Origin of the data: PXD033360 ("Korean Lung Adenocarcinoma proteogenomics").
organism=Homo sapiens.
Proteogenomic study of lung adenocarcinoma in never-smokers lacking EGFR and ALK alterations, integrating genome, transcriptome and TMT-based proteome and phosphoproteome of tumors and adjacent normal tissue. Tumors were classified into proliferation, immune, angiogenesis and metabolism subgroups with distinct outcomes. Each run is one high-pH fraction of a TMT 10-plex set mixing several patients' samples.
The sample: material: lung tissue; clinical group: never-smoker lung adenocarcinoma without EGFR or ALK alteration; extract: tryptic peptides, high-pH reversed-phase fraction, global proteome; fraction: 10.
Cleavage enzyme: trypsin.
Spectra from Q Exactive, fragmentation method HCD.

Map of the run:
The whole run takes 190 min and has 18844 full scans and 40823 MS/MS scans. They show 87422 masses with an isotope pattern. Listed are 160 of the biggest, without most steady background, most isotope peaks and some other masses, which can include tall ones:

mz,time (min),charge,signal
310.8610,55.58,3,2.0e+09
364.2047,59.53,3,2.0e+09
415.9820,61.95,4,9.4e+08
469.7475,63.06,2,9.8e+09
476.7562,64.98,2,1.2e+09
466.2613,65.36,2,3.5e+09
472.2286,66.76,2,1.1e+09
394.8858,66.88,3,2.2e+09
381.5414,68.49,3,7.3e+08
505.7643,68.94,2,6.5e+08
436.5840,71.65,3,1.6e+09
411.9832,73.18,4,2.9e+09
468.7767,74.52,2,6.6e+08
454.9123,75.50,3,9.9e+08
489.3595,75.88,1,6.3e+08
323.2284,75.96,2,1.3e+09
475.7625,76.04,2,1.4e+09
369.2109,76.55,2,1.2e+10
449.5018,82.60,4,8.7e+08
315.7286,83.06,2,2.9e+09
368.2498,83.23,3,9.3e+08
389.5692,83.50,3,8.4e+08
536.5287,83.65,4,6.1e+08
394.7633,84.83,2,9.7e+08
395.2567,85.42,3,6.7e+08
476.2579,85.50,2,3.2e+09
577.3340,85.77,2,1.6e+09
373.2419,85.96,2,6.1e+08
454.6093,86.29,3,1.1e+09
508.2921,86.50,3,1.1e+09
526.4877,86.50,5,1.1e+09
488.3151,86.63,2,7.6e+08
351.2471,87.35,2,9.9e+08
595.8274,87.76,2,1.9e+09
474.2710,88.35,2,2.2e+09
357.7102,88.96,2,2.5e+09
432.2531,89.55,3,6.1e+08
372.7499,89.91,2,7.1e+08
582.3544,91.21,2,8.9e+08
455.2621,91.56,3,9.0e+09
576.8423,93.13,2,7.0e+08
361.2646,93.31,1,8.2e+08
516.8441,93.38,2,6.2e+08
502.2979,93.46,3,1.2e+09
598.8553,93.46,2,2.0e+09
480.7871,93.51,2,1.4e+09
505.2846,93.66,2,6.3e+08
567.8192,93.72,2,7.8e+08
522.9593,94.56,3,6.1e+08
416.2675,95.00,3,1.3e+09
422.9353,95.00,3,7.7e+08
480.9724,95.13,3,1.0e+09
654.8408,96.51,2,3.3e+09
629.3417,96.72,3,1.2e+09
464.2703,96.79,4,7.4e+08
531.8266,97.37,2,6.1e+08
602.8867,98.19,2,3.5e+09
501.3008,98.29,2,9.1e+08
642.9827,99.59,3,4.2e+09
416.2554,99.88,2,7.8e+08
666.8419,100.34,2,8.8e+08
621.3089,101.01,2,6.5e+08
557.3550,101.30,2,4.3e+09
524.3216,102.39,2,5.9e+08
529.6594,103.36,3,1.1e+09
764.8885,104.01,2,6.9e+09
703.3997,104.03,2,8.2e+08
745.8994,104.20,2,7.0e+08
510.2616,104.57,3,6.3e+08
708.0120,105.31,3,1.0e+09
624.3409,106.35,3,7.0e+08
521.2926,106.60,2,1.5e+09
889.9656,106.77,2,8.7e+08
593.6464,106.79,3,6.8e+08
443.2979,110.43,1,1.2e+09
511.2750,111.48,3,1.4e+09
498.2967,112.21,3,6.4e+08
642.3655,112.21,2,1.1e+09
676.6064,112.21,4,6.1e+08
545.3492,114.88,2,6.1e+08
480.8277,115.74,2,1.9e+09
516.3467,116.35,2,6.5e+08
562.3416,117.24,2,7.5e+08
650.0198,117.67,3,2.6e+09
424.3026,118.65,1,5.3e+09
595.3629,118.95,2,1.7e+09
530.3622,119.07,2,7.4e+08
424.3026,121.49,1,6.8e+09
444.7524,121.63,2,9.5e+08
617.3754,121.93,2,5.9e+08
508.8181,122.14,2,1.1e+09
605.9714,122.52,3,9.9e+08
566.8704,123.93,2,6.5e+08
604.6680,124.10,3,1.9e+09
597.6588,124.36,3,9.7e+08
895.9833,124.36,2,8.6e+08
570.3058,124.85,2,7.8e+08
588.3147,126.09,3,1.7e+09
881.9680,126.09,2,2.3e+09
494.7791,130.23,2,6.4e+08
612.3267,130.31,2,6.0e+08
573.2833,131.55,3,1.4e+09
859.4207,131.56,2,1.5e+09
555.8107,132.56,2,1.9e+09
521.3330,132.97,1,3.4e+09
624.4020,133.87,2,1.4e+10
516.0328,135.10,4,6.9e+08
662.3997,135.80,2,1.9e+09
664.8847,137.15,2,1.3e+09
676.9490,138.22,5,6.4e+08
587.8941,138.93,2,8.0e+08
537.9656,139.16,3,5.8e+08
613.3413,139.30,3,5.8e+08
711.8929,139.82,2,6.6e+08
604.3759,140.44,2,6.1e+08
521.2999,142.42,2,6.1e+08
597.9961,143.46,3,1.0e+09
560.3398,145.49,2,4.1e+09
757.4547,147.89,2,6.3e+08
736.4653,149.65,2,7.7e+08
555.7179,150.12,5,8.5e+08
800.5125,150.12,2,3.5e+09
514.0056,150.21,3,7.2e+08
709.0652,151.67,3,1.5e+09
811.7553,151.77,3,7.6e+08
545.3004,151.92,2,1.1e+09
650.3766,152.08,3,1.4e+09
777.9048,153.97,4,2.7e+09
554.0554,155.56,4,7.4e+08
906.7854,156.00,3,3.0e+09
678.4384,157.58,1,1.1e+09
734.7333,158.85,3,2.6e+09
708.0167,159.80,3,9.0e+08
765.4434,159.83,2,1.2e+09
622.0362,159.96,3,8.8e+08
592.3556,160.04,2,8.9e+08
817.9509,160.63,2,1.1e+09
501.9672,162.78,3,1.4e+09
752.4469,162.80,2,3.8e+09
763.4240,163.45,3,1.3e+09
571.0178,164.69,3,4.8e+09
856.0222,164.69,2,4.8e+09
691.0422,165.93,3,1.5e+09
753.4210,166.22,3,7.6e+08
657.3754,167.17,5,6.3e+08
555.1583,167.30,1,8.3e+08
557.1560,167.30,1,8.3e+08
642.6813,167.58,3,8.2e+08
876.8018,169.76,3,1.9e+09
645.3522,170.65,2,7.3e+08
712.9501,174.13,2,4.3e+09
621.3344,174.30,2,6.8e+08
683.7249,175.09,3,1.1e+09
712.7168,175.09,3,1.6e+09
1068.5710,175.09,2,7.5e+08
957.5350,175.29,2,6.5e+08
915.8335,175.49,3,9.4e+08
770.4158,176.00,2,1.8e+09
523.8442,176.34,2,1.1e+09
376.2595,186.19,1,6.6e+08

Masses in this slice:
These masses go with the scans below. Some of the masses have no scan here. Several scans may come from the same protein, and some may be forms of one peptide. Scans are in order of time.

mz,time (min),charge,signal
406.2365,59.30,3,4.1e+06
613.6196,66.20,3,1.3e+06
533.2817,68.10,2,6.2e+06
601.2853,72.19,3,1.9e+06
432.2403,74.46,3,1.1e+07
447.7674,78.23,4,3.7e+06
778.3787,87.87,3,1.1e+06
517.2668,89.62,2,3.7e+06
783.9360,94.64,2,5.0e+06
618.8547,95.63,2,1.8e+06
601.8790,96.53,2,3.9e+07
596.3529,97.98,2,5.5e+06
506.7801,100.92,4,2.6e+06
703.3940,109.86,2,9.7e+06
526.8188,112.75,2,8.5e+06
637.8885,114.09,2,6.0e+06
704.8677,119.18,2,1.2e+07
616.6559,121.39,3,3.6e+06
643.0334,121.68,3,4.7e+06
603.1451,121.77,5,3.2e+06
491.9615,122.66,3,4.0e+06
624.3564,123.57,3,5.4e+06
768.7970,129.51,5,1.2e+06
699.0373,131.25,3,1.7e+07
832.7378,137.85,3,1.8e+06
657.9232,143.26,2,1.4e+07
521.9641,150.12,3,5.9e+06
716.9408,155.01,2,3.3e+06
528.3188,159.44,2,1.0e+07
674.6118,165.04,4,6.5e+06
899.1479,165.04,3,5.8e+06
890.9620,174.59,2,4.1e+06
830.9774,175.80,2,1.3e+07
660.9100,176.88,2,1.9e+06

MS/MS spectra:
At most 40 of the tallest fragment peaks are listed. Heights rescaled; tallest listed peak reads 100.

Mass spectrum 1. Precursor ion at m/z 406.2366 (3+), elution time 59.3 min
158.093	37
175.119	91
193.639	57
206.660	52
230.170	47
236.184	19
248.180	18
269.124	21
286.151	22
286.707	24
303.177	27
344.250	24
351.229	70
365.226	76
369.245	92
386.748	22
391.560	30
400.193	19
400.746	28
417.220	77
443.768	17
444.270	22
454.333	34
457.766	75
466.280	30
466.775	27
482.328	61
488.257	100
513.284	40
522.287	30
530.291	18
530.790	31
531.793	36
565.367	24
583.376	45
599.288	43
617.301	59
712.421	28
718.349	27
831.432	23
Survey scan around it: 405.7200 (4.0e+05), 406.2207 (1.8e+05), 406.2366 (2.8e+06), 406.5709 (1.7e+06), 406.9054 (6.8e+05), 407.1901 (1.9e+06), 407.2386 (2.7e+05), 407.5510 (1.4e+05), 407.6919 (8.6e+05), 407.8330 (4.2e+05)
Putative peptide: (+229.16)-RLTEANQR (0.99)
Protein: Gem-associated protein 5 (GEMIN5, Q8TEQ6)
Interpreted peaks:
- y4, 488.257
- y1, 175.119
- y3, 417.220
- b4++, 365.226
- b6++, 457.766
- b2-NH3, 482.328
- y5, 617.301
- b1++, 193.639
- cleaved tag, 230.170
- b3-NH3, 583.376
- y5-H2O, 599.288
- b7-NH3++, 513.284
- y1-NH3, 158.093
- b4-NH3, 712.421
- b5++, 400.746
- y2, 303.177
- y6, 718.349
- y7, 831.432
- y2-NH3, 286.151
- y3-NH3, 400.193

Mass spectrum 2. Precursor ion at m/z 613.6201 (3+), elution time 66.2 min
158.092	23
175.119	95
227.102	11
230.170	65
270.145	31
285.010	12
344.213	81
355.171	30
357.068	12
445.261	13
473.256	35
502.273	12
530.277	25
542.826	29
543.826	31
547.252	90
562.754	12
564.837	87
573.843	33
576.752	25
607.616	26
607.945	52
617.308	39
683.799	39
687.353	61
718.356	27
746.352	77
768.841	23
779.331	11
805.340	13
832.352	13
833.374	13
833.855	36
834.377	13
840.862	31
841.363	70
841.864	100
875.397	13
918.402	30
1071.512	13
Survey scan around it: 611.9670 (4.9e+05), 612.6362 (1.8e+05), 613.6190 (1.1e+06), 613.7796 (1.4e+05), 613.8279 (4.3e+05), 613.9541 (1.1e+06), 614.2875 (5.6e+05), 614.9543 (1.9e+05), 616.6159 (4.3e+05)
Putative peptide: (+229.16)-NEGSESAPEGQAQQR plus a sodium ion in place of a proton (+21.982 Da), site not determined (0.90)
Protein: Y-box-binding protein 1 (YBX1, P67809)
Interpreted peaks:
- y1, 175.119
- y10++, 547.252
- b1, 344.213
- b5, 746.352
- cleaved tag, 230.170
- y6, 687.353
- p-NH3+++, 607.945
- y13++, 683.799
- b4, 617.308
- b2, 473.256
- y8-NH3, 918.402
- a5, 718.356
- p-H2O+++, 607.616
- b3, 530.277
- y1-NH3, 158.092
- a2, 445.261
- y4, 502.273

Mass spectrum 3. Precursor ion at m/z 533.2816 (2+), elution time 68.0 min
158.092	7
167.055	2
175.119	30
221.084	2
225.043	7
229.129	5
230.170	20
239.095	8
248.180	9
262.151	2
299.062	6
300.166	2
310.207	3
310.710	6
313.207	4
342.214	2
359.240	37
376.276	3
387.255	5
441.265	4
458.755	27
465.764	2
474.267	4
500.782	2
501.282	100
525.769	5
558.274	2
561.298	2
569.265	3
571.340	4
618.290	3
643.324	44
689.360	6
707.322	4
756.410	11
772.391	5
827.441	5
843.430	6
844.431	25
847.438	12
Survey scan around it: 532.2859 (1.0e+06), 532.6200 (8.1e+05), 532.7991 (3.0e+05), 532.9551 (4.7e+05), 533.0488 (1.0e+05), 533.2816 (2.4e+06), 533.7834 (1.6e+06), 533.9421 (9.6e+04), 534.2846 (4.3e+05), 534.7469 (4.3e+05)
Putative peptide: (+229.16)-M(+15.99)QSDLAR (0.90)
Protein: Periplakin (PPL, O60437)
Interpreted peaks:
- p-CH4SO++, 501.282
- b4-CH4SO, 643.324
- y3, 359.240
- y1, 175.119
- cleaved tag, 230.170
- b5-CH4SO, 756.410
- y1-NH3, 158.092
- y6, 689.360
- y2-NH3, 229.129
- b6-CH4SO, 827.441
- b4, 707.322
- b2-CH4SO, 441.265
- y4, 474.267
- y5, 561.298
- y3-NH3, 342.214

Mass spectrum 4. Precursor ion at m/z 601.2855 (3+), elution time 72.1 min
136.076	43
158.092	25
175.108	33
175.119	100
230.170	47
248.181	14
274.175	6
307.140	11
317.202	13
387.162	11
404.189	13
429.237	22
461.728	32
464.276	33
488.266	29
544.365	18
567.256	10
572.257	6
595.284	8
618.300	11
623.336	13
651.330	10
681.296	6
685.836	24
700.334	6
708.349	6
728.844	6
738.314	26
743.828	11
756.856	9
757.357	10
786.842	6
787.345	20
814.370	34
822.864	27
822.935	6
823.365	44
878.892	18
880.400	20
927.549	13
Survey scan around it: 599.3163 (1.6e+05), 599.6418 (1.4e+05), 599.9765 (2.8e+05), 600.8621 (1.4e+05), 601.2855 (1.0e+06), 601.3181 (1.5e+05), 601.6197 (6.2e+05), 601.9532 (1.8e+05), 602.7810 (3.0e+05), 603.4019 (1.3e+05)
Putative peptide: no reliable match

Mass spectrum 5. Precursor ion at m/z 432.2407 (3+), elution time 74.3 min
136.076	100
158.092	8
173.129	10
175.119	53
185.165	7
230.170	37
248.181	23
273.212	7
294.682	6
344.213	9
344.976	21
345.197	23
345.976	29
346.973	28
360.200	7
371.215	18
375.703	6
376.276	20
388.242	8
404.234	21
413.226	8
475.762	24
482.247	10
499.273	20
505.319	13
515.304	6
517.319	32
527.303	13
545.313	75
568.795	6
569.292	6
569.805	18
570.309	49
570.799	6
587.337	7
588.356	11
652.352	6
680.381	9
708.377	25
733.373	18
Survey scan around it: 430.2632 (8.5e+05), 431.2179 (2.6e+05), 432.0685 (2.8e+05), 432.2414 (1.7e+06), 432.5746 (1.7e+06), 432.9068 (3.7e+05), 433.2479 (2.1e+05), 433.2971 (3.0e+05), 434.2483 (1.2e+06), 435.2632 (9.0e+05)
Putative peptide: (+229.16)-DSLYAQGRR (0.99)
Protein: Ribosomal protein eL42-like (RPL36AL, Q969Q0)
Interpreted peaks:
- imm Y, 136.076
- b3, 545.313
- y1, 175.119
- y5-NH3, 570.309
- cleaved tag, 230.170
- a3, 517.319
- b4, 708.377
- y8++, 475.762
- b1, 345.197
- a2, 404.234
- y4-NH3, 499.273
- y6-NH3, 733.373
- y3-NH3, 371.215
- b3-H2O, 527.303
- a4, 680.381
- int. AQGR, 413.226
- y1-NH3, 158.092
- y3, 388.242
- y5, 587.337
- y6++, 375.703

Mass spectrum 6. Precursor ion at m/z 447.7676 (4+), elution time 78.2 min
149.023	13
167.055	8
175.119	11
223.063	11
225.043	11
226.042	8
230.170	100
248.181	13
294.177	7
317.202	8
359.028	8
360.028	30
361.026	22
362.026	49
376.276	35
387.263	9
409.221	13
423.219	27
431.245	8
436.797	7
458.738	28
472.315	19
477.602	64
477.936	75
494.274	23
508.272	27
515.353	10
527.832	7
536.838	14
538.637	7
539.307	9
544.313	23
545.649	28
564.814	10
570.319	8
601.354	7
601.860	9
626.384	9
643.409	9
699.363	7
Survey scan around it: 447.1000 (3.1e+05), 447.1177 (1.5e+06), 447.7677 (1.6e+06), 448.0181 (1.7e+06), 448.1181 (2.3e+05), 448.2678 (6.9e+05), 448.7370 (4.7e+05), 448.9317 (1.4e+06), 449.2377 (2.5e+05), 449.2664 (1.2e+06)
Putative peptide: (+229.16)-SNREEAVLQRK(+229.16) (0.99)
Protein: Polyphosphoinositide phosphatase (FIG4, Q92562)
Interpreted peaks:
- cleaved tag, 230.170
- y1, 376.276
- b6++, 458.738
- b7++, 508.272
- b5++, 423.219
- y6++, 472.315
- y7++, 536.838
- b8++, 564.814
- y2-NH3, 515.353
- y3-NH3, 643.409
- y8++ isotope, 601.860
- y4++, 387.263
- b3-NH3, 570.319
- b1, 317.202
- b2, 431.245
- y8++, 601.354
- y7-H2O++, 527.832
- b3++, 294.177
- y5++, 436.797
- b4-NH3, 699.363

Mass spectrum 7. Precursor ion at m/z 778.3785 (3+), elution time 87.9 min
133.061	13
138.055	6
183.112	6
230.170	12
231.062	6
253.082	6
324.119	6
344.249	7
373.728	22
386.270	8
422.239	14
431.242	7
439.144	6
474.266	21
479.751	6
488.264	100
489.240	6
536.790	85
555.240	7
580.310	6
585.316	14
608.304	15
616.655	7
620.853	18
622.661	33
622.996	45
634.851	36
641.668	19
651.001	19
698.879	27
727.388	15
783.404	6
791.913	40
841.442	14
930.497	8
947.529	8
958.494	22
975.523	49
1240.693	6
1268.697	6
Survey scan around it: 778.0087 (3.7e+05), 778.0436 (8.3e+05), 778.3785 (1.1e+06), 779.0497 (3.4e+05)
Putative peptide: (+229.16)-RPQYSNPPVQGEVM(+15.99)EGADN (0.90)
Protein: Y-box-binding protein 1 (YBX1, P67809)
Interpreted peaks:
- b6++, 488.264
- b7++, 536.790
- b6, 975.523
- b12++, 791.913
- b9++, 634.851
- b10++, 698.879
- b6-NH3, 958.494
- b11++, 727.388
- int. PPVQGE, 608.304
- b13++, 841.442
- b8++, 585.316
- b5-H2O++, 422.239
- y1, 133.061
- cleaved tag, 230.170
- b1, 386.270
- a6, 947.529
- b5++, 431.242
- a9, 1240.693
- b12-NH3++, 783.404
- b9, 1268.697
- b6-NH3++, 479.751
- y2-NH3, 231.062

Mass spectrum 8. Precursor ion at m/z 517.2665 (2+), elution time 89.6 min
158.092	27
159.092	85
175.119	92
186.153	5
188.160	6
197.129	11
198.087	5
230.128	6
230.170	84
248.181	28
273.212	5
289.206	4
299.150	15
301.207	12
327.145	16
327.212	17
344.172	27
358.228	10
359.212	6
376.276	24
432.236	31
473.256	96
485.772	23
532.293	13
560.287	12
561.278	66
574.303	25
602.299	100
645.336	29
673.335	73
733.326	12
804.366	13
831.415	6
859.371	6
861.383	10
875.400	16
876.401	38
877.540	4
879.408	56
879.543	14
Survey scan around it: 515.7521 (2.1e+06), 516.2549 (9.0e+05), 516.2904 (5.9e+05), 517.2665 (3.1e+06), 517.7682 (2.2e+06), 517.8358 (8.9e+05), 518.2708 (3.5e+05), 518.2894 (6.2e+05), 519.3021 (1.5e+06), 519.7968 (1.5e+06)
Putative peptide: (+229.16)-AGDEAWR (0.99)
Protein: ATP-binding cassette sub-family B member 10, mitochondrial (ABCB10, Q9NRK6)
Interpreted peaks:
- b4, 602.299
- b3, 473.256
- y1, 175.119
- imm W, 159.092
- cleaved tag, 230.170
- b5, 673.335
- y4, 561.278
- y3, 432.236
- a5, 645.336
- y1-NH3, 158.092
- y2-NH3, 344.172
- a4, 574.303
- b1, 301.207
- y6, 733.326
- b2, 358.228
- a1, 273.212

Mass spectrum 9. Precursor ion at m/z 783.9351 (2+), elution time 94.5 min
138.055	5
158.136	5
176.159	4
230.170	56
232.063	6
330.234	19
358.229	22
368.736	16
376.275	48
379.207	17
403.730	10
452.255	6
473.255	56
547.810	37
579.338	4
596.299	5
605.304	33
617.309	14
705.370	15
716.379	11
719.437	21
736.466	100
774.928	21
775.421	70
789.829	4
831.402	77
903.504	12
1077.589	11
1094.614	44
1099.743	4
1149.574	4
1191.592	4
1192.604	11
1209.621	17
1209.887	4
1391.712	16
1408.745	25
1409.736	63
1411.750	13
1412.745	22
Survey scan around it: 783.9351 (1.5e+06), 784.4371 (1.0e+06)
Putative peptide: (+229.16)-QDGSVDFGRK(+229.16) (0.99)
Protein: Fibrinogen beta chain (FGB, P02675)
Interpreted peaks:
- y4, 736.466
- b6, 831.402
- p-NH3++, 775.421
- b2, 473.255
- cleaved tag, 230.170
- y1, 376.275
- y8, 1094.614
- y8++, 547.810
- b1, 358.229
- y4-NH3, 719.437
- p-H2O++, 774.928
- a1, 330.234
- b4, 617.309
- y9-NH3, 1192.604
- y8-NH3, 1077.589
- b5, 716.379
- b9++, 596.299
- b9, 1191.592

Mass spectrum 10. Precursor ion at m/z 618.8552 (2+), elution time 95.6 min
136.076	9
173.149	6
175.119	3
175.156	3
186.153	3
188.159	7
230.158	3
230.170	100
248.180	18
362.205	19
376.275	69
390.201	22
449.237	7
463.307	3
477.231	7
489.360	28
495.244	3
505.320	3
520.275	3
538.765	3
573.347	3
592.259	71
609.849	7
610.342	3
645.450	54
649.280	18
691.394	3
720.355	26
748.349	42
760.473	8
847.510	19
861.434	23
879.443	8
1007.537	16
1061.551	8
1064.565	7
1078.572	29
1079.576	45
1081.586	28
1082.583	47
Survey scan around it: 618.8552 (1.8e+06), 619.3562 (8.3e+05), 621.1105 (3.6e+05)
Putative peptide: (+229.16)-C(+57.02)SDGVIK(+229.16) (0.99)
Protein: Polyphosphoinositide phosphatase (FIG4, Q92562)
Interpreted peaks:
- cleaved tag, 230.170
- b3, 592.259
- y1, 376.275
- y4, 645.450
- b5, 748.349
- y2, 489.360
- a5, 720.355
- b6, 861.434
- b1, 390.201
- y6, 847.510
- a1, 362.205
- b4, 649.280
- y5, 760.473
- a2, 449.237
- p-H2O++, 609.849
- b2, 477.231
- p-NH3++, 610.342

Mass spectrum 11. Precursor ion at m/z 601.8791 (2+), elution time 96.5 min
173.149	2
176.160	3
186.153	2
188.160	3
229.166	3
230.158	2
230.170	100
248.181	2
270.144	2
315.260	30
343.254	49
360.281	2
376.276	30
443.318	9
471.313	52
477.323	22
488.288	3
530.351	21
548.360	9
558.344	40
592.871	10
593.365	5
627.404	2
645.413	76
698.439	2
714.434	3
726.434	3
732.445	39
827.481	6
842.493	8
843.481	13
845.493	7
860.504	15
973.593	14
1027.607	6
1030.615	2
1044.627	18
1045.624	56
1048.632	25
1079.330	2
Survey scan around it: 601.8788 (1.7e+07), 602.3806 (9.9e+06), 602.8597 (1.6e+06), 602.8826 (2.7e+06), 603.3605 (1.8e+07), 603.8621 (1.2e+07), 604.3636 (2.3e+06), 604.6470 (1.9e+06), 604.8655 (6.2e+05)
Putative peptide: (+229.16)-LQSPATK(+229.16) (0.95)
Protein: Periplakin (PPL, O60437)
Interpreted peaks:
- cleaved tag, 230.170
- y4, 645.413
- b2, 471.313
- b1, 343.254
- b3, 558.344
- y5, 732.445
- a1, 315.260
- y1, 376.276
- y2, 477.323
- a3, 530.351
- y6, 860.504
- y6-NH3, 843.481
- p-H2O++, 592.871
- a2, 443.318
- y3, 548.360
- y6-H2O, 842.493
- b6, 827.481
- p-NH3++, 593.365
- b5, 726.434
- y5-H2O, 714.434
- a5, 698.439
- y4-H2O, 627.404
- int. PAT, 270.144

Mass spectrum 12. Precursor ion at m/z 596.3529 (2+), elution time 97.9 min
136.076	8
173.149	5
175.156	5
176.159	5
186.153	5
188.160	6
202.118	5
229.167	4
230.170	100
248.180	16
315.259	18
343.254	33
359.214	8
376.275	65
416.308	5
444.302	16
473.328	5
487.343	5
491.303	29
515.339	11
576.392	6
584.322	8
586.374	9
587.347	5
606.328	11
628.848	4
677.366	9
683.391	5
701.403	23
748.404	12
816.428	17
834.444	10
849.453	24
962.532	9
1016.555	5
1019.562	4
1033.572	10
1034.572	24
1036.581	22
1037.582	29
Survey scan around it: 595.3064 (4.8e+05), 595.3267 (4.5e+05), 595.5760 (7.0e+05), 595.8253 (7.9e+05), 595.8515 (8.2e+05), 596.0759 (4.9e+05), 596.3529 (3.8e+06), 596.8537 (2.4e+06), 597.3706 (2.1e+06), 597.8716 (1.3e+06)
Putative peptide: (+229.16)-LTAADDK(+229.16) (0.99)
Protein: GTPase-activating protein and VPS9 domain-containing protein 1 (GAPVD1, Q14C86)
Interpreted peaks:
- cleaved tag, 230.170
- y1, 376.275
- b1, 343.254
- y2, 491.303
- y6, 849.453
- b5, 701.403
- a1, 315.259
- b6, 816.428
- b2, 444.302
- y5, 748.404
- y3, 606.328
- b3, 515.339
- y4, 677.366
- b4, 586.374
- b5-H2O, 683.391
- p-H2O++, 587.347
- a3, 487.343
- a2, 416.308

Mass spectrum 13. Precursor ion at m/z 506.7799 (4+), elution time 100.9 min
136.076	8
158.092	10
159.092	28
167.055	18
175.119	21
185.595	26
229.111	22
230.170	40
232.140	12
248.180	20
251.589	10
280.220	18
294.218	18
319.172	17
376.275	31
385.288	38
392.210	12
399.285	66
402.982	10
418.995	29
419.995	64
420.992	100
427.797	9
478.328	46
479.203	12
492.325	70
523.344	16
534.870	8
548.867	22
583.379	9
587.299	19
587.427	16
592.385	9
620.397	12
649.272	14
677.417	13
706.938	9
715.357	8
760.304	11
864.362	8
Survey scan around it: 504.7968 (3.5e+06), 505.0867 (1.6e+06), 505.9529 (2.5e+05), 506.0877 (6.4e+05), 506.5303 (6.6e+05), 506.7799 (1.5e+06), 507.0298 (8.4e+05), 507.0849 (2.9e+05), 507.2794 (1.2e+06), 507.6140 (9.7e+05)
Putative peptide: (+229.16)-K(+229.16)PIWLSQM(+15.99)SC(+57.02)SGR (0.90)
Protein: CD5 antigen-like (CD5L, O43866)
Interpreted peaks:
- b4++, 492.325
- b3++, 399.285
- cleaved tag, 230.170
- imm W, 159.092
- b5++, 548.867
- y1, 175.119
- b1++, 294.218
- y3, 319.172
- b1, 587.427
- y6-CH4SO, 649.272
- y4, 479.203
- y2, 232.140
- y1-NH3, 158.092
- b6-H2O++, 583.379
- b6++, 592.385
- y8-CH4SO, 864.362

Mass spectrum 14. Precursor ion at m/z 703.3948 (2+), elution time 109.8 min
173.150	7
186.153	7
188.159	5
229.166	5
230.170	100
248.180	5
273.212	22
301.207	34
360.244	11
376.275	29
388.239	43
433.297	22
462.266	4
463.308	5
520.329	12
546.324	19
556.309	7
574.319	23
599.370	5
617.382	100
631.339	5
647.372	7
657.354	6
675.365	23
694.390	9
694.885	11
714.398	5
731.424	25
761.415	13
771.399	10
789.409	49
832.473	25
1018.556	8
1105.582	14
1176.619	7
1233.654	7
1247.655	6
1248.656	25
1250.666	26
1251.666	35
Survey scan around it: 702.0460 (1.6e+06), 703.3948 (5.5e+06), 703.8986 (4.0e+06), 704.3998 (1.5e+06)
Putative peptide: (+229.16)-SFNPNPSGK(+229.16) (0.70)
Interpreted peaks:
- y4, 617.382
- cleaved tag, 230.170
- b5, 789.409
- y1, 376.275
- y5, 731.424
- b4, 675.365
- y2, 433.297
- a5, 761.415
- y3, 520.329
- p-NH3++, 694.885
- b5-H2O, 771.399
- p-H2O++, 694.390
- a4, 647.372
- b4-H2O, 657.354
- y5-NH3, 714.398
- y4-H2O, 599.370

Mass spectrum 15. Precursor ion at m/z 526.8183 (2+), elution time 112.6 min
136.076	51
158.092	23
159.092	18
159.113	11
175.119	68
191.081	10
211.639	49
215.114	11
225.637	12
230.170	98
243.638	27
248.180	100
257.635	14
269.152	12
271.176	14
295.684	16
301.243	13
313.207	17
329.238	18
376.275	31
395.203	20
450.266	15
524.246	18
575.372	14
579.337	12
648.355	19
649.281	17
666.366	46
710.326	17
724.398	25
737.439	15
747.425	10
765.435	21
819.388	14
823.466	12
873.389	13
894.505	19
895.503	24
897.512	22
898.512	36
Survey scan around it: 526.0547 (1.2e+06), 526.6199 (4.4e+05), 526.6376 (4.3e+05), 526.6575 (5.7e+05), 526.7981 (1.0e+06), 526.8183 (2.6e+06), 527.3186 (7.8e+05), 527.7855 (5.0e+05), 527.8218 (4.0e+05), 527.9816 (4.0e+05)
Putative peptide: (+229.16)-VYSSVLR (0.98)
Protein: Vacuolar fusion protein CCZ1 homolog (CCZ1, P86791)
Interpreted peaks:
- cleaved tag, 230.170
- y1, 175.119
- imm Y, 136.076
- b4, 666.366
- y6, 724.398
- y1-NH3, 158.092
- b5, 765.435
- b4-H2O, 648.355
- b1, 329.238
- a5, 737.439
- y2-NH3, 271.176
- a1, 301.243
- b3, 579.337
- b5-H2O, 747.425

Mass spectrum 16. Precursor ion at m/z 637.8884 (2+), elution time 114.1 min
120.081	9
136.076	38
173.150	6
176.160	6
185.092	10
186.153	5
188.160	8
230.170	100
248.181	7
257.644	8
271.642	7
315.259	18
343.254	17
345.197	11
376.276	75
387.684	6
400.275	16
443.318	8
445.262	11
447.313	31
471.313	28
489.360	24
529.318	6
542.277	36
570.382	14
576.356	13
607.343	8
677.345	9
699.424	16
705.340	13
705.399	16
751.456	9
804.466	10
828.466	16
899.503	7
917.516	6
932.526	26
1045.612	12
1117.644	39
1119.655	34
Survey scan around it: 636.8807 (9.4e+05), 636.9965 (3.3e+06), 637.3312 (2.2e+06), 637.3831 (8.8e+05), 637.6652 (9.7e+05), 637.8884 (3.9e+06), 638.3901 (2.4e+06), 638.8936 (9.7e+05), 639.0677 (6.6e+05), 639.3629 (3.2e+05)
Putative peptide: (+229.16)-LGAVEEAK(+229.16) (0.99)
Protein: Alpha-aminoadipic semialdehyde dehydrogenase (ALDH7A1, P49419)
Interpreted peaks:
- cleaved tag, 230.170
- y1, 376.276
- y2, 447.313
- b3, 471.313
- y7, 932.526
- a1, 315.259
- b1, 343.254
- y4, 705.399
- b5, 699.424
- b2, 400.275
- b6, 828.466
- b4, 570.382
- y3, 576.356
- y5, 804.466
- a3, 443.318
- b7, 899.503

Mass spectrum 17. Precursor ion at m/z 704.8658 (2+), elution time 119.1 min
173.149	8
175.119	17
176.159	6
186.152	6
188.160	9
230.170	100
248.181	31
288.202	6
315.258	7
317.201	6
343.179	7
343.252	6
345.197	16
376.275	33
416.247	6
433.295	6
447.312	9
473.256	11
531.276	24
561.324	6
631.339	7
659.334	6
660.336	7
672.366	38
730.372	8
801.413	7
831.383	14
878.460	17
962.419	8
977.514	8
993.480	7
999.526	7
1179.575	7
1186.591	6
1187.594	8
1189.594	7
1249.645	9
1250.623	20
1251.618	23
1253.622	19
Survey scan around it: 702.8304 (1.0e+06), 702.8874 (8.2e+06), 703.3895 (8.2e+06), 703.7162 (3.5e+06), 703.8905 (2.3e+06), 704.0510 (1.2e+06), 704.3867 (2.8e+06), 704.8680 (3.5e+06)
Putative peptide: (+229.16)-WDGNEMAK(+229.16) (0.99)
Protein: BRISC and BRCA1-A complex member 2 (BABAM2, Q9NXR7)
Interpreted peaks:
- cleaved tag, 230.170
- y1, 376.275
- b2, 531.276
- y6, 878.460
- y4-H2O++, 345.197
- b5, 831.383
- y2, 447.312
- b6, 962.419
- y7, 993.480
- y3-NH3, 561.324
- b1, 416.247

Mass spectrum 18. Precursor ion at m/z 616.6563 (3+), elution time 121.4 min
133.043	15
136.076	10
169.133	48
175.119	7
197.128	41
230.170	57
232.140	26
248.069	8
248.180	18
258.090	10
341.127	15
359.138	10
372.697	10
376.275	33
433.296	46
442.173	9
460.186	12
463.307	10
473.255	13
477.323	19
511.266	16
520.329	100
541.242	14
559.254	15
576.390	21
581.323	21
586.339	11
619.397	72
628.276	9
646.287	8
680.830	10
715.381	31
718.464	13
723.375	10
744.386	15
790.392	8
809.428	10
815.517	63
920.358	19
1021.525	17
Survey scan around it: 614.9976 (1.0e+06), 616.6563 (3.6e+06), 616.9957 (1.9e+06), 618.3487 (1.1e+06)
Putative peptide: TPC(+57.02)TVSC(+57.02)NIPVVSGK(+229.16) (0.99)
Protein: Fibrinogen beta chain (FGB, P02675)
Interpreted peaks:
- y3, 520.329
- y4, 619.397
- y6, 815.517
- cleaved tag, 230.170
- int. PV-CO, 169.133
- y2, 433.296
- int. PV, 197.128
- y1, 376.275
- b8, 920.358
- b5, 559.254
- b3-H2O, 341.127
- imm C(cam), 133.043
- b5-H2O, 541.242
- y5, 718.464
- b4, 460.186
- b3, 359.138
- int. PC(+57.02), 258.090
- b4-H2O, 442.173
- b6-H2O, 628.276
- b6, 646.287
- int. SC(+57.02), 248.069

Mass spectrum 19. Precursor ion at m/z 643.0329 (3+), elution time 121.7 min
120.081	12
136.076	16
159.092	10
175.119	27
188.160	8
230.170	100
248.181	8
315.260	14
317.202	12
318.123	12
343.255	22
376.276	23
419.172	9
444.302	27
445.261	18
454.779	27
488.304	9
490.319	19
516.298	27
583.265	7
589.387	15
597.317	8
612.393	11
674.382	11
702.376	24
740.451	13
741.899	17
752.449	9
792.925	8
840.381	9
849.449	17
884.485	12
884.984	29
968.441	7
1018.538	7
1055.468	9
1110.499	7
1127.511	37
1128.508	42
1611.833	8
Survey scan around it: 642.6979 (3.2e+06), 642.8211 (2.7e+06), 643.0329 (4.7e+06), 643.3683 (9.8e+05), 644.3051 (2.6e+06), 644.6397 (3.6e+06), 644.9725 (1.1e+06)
Putative peptide: (+229.16)-LTPAQYDRYVNK(+229.16) isolated at M+1 (0.99)
Protein: Periplakin (PPL, O60437)
Interpreted peaks:
- cleaved tag, 230.170
- y5++, 454.779
- b2, 444.302
- y1, 376.276
- b1, 343.255
- y2, 490.319
- y10++, 741.899
- imm Y, 136.076
- y3, 589.387
- a1, 315.260
- b5, 740.451
- b4, 612.393
- y4, 752.449
- b7, 1018.538

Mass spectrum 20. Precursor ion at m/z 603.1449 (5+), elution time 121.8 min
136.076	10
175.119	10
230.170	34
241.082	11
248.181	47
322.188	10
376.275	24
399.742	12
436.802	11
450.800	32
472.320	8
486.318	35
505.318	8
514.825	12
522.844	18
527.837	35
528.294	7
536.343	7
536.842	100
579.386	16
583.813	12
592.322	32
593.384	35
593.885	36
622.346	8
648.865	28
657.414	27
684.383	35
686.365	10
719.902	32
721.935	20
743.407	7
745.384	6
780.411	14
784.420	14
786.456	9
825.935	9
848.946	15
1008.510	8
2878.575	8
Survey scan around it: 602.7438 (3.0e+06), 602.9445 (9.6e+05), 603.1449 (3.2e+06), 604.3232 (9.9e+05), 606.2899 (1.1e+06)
Putative peptide: (+229.16)-AK(+229.16)LEATLQEEAAIQQEHREK(+229.16) isolated at M+2 (0.99)
Protein: Mitochondrial proton/calcium exchanger protein (LETM1, O95202)
Interpreted peaks:
- b6++, 536.842
- b7++ isotope, 593.885
- b7++, 593.384
- b6-H2O++, 527.837
- y9++, 684.383
- b5++, 486.318
- cleaved tag, 230.170
- b4++, 450.800
- y10++, 719.902
- y7++, 592.322
- y8++, 648.865
- b8++, 657.414
- y1, 376.275
- b9++, 721.935
- y12++, 848.946
- y11++, 784.420
- y4++, 399.742
- y7-NH3++, 583.813
- b10++, 786.456
- y2, 505.318
- y6++, 528.294

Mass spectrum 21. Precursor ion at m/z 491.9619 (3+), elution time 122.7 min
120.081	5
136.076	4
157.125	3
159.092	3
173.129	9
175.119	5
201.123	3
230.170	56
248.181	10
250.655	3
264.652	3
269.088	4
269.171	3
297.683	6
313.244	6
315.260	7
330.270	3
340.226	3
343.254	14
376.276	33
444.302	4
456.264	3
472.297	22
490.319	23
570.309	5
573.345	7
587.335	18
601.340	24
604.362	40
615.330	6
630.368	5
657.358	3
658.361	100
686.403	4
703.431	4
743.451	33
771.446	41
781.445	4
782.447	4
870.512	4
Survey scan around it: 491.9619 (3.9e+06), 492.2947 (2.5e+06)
Putative peptide: (+229.16)-LEEGLVNNK(+229.16) (0.99)
Protein: WD repeat-containing protein 36 (WDR36, Q8NI36)
Interpreted peaks:
- b4, 658.361
- cleaved tag, 230.170
- b5, 771.446
- y3, 604.362
- y1, 376.276
- a5, 743.451
- b3, 601.340
- y2, 490.319
- b2, 472.297
- y3-NH3, 587.335
- b1, 343.254
- a1, 315.260
- a3, 573.345
- a4, 630.368
- y4-NH3, 686.403
- a2, 444.302
- b6, 870.512
- y4, 703.431

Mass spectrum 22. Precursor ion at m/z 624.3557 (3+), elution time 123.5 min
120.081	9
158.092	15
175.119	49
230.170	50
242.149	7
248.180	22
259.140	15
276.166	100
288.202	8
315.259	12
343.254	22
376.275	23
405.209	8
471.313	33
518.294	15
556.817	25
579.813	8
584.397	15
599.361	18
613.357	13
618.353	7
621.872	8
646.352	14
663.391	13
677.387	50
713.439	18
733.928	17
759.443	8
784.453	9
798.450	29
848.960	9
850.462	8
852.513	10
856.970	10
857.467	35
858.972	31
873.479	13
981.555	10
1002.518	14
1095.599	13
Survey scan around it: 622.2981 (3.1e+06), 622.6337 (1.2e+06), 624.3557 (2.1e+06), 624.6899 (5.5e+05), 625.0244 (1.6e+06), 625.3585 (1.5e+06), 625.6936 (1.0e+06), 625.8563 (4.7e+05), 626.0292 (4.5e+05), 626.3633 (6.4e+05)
Putative peptide: (+229.16)-LQLERQ(+0.98)NLQLETR (0.98)
Protein: Periplakin (PPL, O60437)
Interpreted peaks:
- y2, 276.166
- cleaved tag, 230.170
- b9++, 677.387
- y1, 175.119
- b2, 471.313
- b11++, 798.450
- b7++, 556.817
- b1, 343.254
- b4, 713.439
- b10++, 733.928
- y2-NH3, 259.140
- b3, 584.397
- y4, 518.294
- y1-NH3, 158.092
- y8, 1002.518
- y5, 646.352
- y7, 873.479
- b8++, 613.357
- b7-NH3, 1095.599
- a1, 315.259
- b5-NH3, 852.513
- b6-NH3, 981.555
- y3, 405.209
- y9++, 579.813
- p-H2O+++, 618.353
- int. QL, 242.149

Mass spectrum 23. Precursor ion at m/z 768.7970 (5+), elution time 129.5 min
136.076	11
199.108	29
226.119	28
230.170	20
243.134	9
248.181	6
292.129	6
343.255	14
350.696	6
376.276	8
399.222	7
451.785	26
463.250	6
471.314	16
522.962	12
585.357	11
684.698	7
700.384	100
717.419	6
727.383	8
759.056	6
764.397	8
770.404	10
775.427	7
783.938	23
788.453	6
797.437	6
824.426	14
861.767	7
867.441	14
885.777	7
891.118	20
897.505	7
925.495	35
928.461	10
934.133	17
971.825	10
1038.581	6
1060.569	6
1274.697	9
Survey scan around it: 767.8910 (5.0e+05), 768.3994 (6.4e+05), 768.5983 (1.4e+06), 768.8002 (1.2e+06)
Putative peptide: (+229.16)-LQNDPQLEAEYQQLQEDHQRQDQLREK(+229.16) isolated at M+2 (0.95)
Protein: Periplakin (PPL, O60437)
Interpreted peaks:
- b4, 700.384
- b6, 925.495
- int. PQ, 226.119
- y5++, 451.785
- y10++, 783.938
- y19+++, 891.118
- cleaved tag, 230.170
- y20+++, 934.133
- b2, 471.314
- y17+++, 824.426
- b1, 343.255
- y18+++, 867.441
- y10+++, 522.962
- b3, 585.357
- imm Y, 136.076
- y21+++, 971.825
- int. LE, 243.134
- y1, 376.276
- y15+++, 727.383
- a6, 897.505
- y14+++, 684.698
- y10-NH3++, 775.427
- b5, 797.437
- int. YQ, 292.129
- b7, 1038.581

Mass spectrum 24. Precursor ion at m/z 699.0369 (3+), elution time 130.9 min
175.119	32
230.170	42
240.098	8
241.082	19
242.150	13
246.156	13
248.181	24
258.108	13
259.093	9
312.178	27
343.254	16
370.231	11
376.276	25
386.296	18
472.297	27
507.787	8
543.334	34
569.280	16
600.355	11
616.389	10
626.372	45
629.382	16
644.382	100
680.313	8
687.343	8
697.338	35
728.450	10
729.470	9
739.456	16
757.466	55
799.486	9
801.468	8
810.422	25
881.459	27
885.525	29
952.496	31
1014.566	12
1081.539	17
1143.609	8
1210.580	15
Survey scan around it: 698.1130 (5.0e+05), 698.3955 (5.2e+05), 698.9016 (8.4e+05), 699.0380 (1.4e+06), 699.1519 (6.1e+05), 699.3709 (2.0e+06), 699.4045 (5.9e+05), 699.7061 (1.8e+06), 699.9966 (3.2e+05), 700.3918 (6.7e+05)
Putative peptide: (+229.16)-LEATLQEEAAIQQEHR (0.99)
Protein: Mitochondrial proton/calcium exchanger protein (LETM1, O95202)
Interpreted peaks:
- b4, 644.382
- b5, 757.466
- b4-H2O, 626.372
- cleaved tag, 230.170
- y5, 697.338
- b3, 543.334
- y1, 175.119
- y8, 952.496
- b6, 885.525
- b2, 472.297
- y7, 881.459
- y2, 312.178
- y6, 810.422
- int. EE-H2O, 241.082
- y9, 1081.539
- b1, 343.254
- y4, 569.280
- b5-H2O, 739.456
- y10, 1210.580
- int. QE, 258.108
- int. LQ, 242.150
- b7, 1014.566
- a4, 616.389
- a5, 729.470
- int. EE, 259.093
- y5-NH3, 680.313
- b8, 1143.609
- int. QE-H2O, 240.098

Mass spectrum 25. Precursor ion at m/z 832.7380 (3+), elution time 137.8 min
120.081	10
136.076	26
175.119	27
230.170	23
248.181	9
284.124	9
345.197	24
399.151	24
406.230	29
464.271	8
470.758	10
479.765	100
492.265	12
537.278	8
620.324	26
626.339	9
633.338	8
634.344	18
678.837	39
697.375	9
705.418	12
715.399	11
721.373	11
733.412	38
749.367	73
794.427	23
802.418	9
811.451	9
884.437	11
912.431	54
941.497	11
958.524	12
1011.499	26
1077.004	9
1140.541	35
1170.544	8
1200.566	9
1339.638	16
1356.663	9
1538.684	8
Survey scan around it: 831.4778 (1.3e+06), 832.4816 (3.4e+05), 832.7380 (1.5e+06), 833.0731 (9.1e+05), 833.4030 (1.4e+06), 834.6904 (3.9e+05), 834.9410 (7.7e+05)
Putative peptide: (+229.16)-DFQEYVEPGEDFPASPQRR (0.99)
Protein: Cytoplasmic dynein 1 light intermediate chain 1 (DYNC1LI1, Q9Y6G9)
Interpreted peaks:
- y8++, 479.765
- b4, 749.367
- b5, 912.431
- y12++, 678.837
- b7, 1140.541
- y7++, 406.230
- y1, 175.119
- b3, 620.324
- imm Y, 136.076
- b6, 1011.499
- b1, 345.197
- int. PGED, 399.151
- cleaved tag, 230.170
- y7-NH3, 794.427
- y12-NH3, 1339.638
- y8, 958.524
- b2, 492.265
- y8-NH3, 941.497
- a5, 884.437
- a4, 721.373
- imm F, 120.081
- y8-H2O++, 470.758
- int. EPG, 284.124
- y5-NH3, 626.339
- y6-NH3, 697.375
- y12, 1356.663
- y7, 811.451
- y9++, 537.278
- a2, 464.271
- b11, 1538.684

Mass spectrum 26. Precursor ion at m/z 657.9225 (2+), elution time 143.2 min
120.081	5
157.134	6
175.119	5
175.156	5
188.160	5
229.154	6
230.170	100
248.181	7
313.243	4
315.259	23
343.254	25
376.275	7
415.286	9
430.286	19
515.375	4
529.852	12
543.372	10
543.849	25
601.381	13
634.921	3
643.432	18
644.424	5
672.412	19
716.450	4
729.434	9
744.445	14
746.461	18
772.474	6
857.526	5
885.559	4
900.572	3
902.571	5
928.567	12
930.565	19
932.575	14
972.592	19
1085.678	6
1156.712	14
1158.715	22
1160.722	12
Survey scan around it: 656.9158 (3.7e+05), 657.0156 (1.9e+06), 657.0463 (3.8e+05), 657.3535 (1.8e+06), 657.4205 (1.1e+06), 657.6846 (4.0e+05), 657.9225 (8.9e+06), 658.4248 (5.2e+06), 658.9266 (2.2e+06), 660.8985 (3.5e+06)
Putative peptide: (+229.16)-ISELGLPK(+229.16) (0.60); (+229.16)-ISLEGLPK(+229.16) (0.35)
Protein: Collagenase 3 (MMP13, P45452), if the peptide is right
Interpreted peaks for the first candidate:
- cleaved tag, 230.170
- b1, 343.254
- a1, 315.259
- y7, 972.592
- b2, 430.286
- b4, 672.412
- y4, 643.432
- b5, 729.434
- y1, 376.275
- y6, 885.559

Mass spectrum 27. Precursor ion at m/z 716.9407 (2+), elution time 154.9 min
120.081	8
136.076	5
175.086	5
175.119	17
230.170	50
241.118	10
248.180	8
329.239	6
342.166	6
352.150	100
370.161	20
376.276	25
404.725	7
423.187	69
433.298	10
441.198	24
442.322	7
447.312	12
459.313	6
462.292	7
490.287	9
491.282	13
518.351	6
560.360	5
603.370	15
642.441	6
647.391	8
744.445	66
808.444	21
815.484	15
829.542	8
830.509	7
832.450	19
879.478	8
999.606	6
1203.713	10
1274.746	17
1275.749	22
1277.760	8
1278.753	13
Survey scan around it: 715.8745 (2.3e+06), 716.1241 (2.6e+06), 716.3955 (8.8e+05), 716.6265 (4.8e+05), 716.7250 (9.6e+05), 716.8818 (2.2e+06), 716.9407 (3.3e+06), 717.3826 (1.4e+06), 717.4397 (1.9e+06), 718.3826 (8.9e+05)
Putative peptide: (+229.16)-PYLLISTQIR (0.90)
Protein: GTP cyclohydrolase 1 feedback regulatory protein (GCHFR, P30047)
Interpreted peaks:
- cleaved tag, 230.170
- y1, 175.119
- b3, 603.370
- b2, 490.287
- b5, 829.542
- y7, 830.509
- a2, 462.292
- b7-H2O, 999.606
- imm Y, 136.076

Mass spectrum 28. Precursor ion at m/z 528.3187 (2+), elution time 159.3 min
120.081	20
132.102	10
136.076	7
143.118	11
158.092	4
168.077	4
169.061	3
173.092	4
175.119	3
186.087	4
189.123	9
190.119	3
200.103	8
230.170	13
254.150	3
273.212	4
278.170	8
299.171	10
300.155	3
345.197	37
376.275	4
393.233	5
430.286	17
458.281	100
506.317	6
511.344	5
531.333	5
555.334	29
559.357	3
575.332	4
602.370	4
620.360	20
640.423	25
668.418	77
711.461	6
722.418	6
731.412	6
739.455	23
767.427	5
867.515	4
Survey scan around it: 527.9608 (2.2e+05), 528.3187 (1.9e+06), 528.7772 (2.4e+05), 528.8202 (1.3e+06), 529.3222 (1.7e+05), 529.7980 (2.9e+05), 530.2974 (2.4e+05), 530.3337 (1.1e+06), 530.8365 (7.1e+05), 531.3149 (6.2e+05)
Putative peptide: (+229.16)-DLPLAQGI (0.99)
Protein: Alpha-aminoadipic semialdehyde dehydrogenase (ALDH7A1, P49419)
Interpreted peaks:
- b2, 458.281
- b4, 668.418
- b1, 345.197
- b3, 555.334
- a4, 640.423
- b5, 739.455
- a2, 430.286
- cleaved tag, 230.170
- y1, 132.102
- y3-H2O, 299.171
- y2, 189.123
- int. AQ, 200.103
- a5, 711.461
- b6, 867.515
- int. QG-CO, 158.092
- int. QG, 186.087
- y3-NH3, 300.155

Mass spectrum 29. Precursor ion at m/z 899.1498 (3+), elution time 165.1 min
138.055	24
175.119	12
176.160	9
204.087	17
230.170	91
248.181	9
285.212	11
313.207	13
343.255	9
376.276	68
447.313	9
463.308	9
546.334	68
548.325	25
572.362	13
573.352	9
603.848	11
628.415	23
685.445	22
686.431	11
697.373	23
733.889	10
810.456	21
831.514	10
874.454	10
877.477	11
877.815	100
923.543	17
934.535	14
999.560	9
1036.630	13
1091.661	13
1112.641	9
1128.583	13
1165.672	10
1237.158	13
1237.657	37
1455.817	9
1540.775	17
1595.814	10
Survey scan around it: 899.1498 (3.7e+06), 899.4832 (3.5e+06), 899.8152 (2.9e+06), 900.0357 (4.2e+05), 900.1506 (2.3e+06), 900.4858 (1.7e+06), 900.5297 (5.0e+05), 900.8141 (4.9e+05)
Putative peptide: (+229.16)-M(+15.99)GPTELLIEMEDWK(+229.16)GDK(+229.16) (0.90)
Protein: Fibrinogen beta chain (FGB, P02675)
Interpreted peaks:
- p-CH4SO+++, 877.815
- cleaved tag, 230.170
- y5++, 546.334
- y1, 376.276
- y3, 548.325
- b5-CH4SO, 697.373
- b6-CH4SO, 810.456
- b12-CH4SO, 1540.775
- b7-CH4SO, 923.543
- b8-CH4SO, 1036.630
- y5, 1091.661
- y6++, 603.848
- y9, 1595.814
- b9-CH4SO, 1165.672
- y8++, 733.889
- b6, 874.454

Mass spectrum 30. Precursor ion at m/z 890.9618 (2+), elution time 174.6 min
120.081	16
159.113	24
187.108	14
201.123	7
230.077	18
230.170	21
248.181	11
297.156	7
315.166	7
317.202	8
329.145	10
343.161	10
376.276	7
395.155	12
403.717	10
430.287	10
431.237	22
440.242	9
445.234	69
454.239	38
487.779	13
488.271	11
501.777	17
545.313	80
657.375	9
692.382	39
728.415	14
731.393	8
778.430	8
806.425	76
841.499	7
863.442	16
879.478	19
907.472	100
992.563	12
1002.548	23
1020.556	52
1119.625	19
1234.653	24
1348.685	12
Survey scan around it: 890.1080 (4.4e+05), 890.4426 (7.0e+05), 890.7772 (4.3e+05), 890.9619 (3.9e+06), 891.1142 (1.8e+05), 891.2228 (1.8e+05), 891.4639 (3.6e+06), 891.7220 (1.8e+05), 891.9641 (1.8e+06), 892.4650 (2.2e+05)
Putative peptide: (+229.16)-SLDFNTLVDNISVD (0.99)
Protein: Serum paraoxonase/arylesterase 1 (PON1, P27169)
Interpreted peaks:
- b6, 907.472
- b3, 545.313
- b5, 806.425
- b7, 1020.556
- b4, 692.382
- int. SV-CO, 159.113
- b9, 1234.653
- b7-H2O, 1002.548
- cleaved tag, 230.170
- b8, 1119.625
- a6, 879.478
- int. DN, 230.077
- imm F, 120.081
- int. SV, 187.108
- b10, 1348.685
- a7, 992.563
- b2, 430.287
- int. VDN, 329.145
- int. DNI, 343.161
- b1, 317.202
- a5, 778.430
- int. NIS, 315.166
- int. IS, 201.123
- int. NIS-H2O, 297.156

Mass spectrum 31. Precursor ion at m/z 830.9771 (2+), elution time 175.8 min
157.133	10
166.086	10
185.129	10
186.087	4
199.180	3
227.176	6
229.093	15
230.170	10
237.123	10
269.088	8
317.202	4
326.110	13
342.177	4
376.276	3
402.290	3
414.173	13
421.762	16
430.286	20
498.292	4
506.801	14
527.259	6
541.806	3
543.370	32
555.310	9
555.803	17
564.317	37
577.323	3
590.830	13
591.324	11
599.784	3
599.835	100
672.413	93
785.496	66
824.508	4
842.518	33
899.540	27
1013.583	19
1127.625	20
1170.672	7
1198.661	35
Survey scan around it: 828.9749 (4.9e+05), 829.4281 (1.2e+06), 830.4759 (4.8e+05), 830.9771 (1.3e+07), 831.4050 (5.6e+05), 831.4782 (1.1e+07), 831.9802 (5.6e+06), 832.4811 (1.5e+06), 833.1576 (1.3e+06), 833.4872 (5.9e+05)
Putative peptide: (+229.16)-SLLELGGNNAIIAF (0.99)
Protein: Alpha-aminoadipic semialdehyde dehydrogenase (ALDH7A1, P49419)
Interpreted peaks:
- b4, 672.413
- b5, 785.496
- b10, 1198.661
- b6, 842.518
- b3, 543.370
- b7, 899.540
- b2, 430.286
- b9, 1127.625
- b8, 1013.583
- int. NN, 229.093
- int. AI, 185.129
- y1, 166.086
- cleaved tag, 230.170
- y2, 237.123
- int. AI-CO, 157.133
- a10, 1170.672
- int. LL, 227.176
- b6-H2O, 824.508
- b1, 317.202
- int. NA, 186.087
- int. LGGN, 342.177
- int. LL-CO, 199.180
- a2, 402.290

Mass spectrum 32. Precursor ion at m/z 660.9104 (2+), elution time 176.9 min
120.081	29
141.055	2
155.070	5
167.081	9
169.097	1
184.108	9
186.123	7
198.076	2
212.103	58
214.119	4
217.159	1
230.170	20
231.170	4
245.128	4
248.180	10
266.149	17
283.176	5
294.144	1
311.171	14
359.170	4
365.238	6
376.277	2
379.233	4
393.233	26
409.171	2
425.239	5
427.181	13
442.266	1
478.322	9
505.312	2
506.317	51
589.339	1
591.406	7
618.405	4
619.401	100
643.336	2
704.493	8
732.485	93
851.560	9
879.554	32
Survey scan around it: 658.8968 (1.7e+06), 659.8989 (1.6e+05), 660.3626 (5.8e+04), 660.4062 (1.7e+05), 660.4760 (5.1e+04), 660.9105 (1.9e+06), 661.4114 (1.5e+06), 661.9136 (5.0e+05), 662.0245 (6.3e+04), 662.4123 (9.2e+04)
Putative peptide: (+229.16)-YLLLFPNVL (0.99)
Protein: Isoform 1 of Rho guanine nucleotide exchange factor 7 (ARHGEF7, Q14155-1) (or a close relative)
Interpreted peaks:
- b3, 619.401
- b4, 732.485
- int. PN, 212.103
- b2, 506.317
- b5, 879.554
- imm F, 120.081
- b1, 393.233
- cleaved tag, 230.170
- int. PNV, 311.171
- a5, 851.560
- int. PN-CO, 184.108
- a2, 478.322
- a4, 704.493
- a3, 591.406
- int. NV-CO, 186.123
- a1, 365.238
- y4-NH3, 425.239
- y2, 231.170
- int. FPN, 359.170
- int. NV, 214.119
- int. FP, 245.128
- y5, 589.339
- y4, 442.266

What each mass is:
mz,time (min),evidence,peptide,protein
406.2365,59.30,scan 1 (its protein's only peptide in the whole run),(+229.16)-RLTEANQR,GEMIN5 (rests on one peptide)
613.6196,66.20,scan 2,(+229.16)-NEGSESAPEGQAQQR with a sodium ion in place of a proton (+21.982 Da) (unlocalised),YBX1
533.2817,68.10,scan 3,(+229.16)-M(+15.99)QSDLAR,PPL
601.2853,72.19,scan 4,unknown,-
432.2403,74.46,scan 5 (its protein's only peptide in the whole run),(+229.16)-DSLYAQGRR,RPL36AL (rests on one peptide)
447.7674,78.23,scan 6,(+229.16)-SNREEAVLQRK(+229.16),FIG4
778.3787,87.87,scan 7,(+229.16)-RPQYSNPPVQGEVM(+15.99)EGADN,YBX1
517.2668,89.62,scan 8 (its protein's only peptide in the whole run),(+229.16)-AGDEAWR,ABCB10 (rests on one peptide)
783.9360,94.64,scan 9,(+229.16)-QDGSVDFGRK(+229.16),FGB
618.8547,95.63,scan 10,(+229.16)-C(+57.02)SDGVIK(+229.16),FIG4
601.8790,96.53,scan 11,(+229.16)-LQSPATK(+229.16),PPL
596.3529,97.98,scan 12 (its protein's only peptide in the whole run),(+229.16)-LTAADDK(+229.16),GAPVD1 (rests on one peptide)
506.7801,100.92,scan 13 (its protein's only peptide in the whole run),(+229.16)-K(+229.16)PIWLSQM(+15.99)SC(+57.02)SGR,CD5L (rests on one peptide)
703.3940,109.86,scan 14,(+229.16)-SFNPNPSGK(+229.16) (uncertain),-
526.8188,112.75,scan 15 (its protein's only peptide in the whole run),(+229.16)-VYSSVLR,CCZ1 (rests on one peptide)
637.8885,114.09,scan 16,(+229.16)-LGAVEEAK(+229.16),ALDH7A1
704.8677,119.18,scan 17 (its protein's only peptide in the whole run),(+229.16)-WDGNEMAK(+229.16),BABAM2 (rests on one peptide)
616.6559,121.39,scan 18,TPC(+57.02)TVSC(+57.02)NIPVVSGK(+229.16),FGB
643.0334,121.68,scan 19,(+229.16)-LTPAQYDRYVNK(+229.16) isolated at M+1,PPL
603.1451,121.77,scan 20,(+229.16)-AK(+229.16)LEATLQEEAAIQQEHREK(+229.16) isolated at M+2,LETM1
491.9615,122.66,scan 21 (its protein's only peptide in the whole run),(+229.16)-LEEGLVNNK(+229.16),WDR36 (rests on one peptide)
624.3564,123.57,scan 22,(+229.16)-LQLERQ(+0.98)NLQLETR,PPL
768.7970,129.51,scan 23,(+229.16)-LQNDPQLEAEYQQLQEDHQRQDQLREK(+229.16) isolated at M+2,PPL
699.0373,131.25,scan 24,(+229.16)-LEATLQEEAAIQQEHR,LETM1
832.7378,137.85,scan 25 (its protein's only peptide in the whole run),(+229.16)-DFQEYVEPGEDFPASPQRR,DYNC1LI1 (rests on one peptide)
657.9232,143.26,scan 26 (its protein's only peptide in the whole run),(+229.16)-ISELGLPK(+229.16) (uncertain),"MMP13, if the peptide is right (rests on one peptide)"
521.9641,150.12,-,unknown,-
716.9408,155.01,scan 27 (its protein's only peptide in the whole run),(+229.16)-PYLLISTQIR,GCHFR (rests on one peptide)
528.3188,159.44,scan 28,(+229.16)-DLPLAQGI,ALDH7A1
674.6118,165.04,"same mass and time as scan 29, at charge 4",(+229.16)-M(+15.99)GPTELLIEMEDWK(+229.16)GDK(+229.16),FGB
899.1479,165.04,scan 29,(+229.16)-M(+15.99)GPTELLIEMEDWK(+229.16)GDK(+229.16),FGB
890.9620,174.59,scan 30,(+229.16)-SLDFNTLVDNISVD,PON1
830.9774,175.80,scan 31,(+229.16)-SLLELGGNNAIIAF,ALDH7A1
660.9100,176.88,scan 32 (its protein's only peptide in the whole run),(+229.16)-YLLLFPNVL,ARHGEF7 (or a close relative) (rests on one peptide)

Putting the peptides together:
- Scans 2 and 7: 2 peptides of Y-box-binding protein 1 (YBX1, P67809). These scans cover residues 171-185 and 205-223 of its 324 residues.
- Scans 3, 11, 19, 22 and 23: 5 peptides of Periplakin (PPL, O60437). These scans cover residues 52-58, 828-834, 1060-1086, 1568-1580 and 1730-1741 of its 1756 residues.
- Scans 6 and 10: 2 peptides of Polyphosphoinositide phosphatase (FIG4, Q92562). These scans cover residues 730-740 and 842-848 of its 907 residues.
- Scans 9, 18 and 29: 3 peptides of Fibrinogen beta chain (FGB, P02675). These scans cover residues 225-239, 286-295 and 335-351 of its 491 residues.
- Scans 16, 28 and 31: 3 peptides of Alpha-aminoadipic semialdehyde dehydrogenase (ALDH7A1, P49419). These scans cover residues 293-306, 382-389 and 529-536 of its 539 residues.
- Scans 20 and 24: 2 peptides of Mitochondrial proton/calcium exchanger protein (LETM1, O95202). These scans cover residues 464-483 of its 739 residues.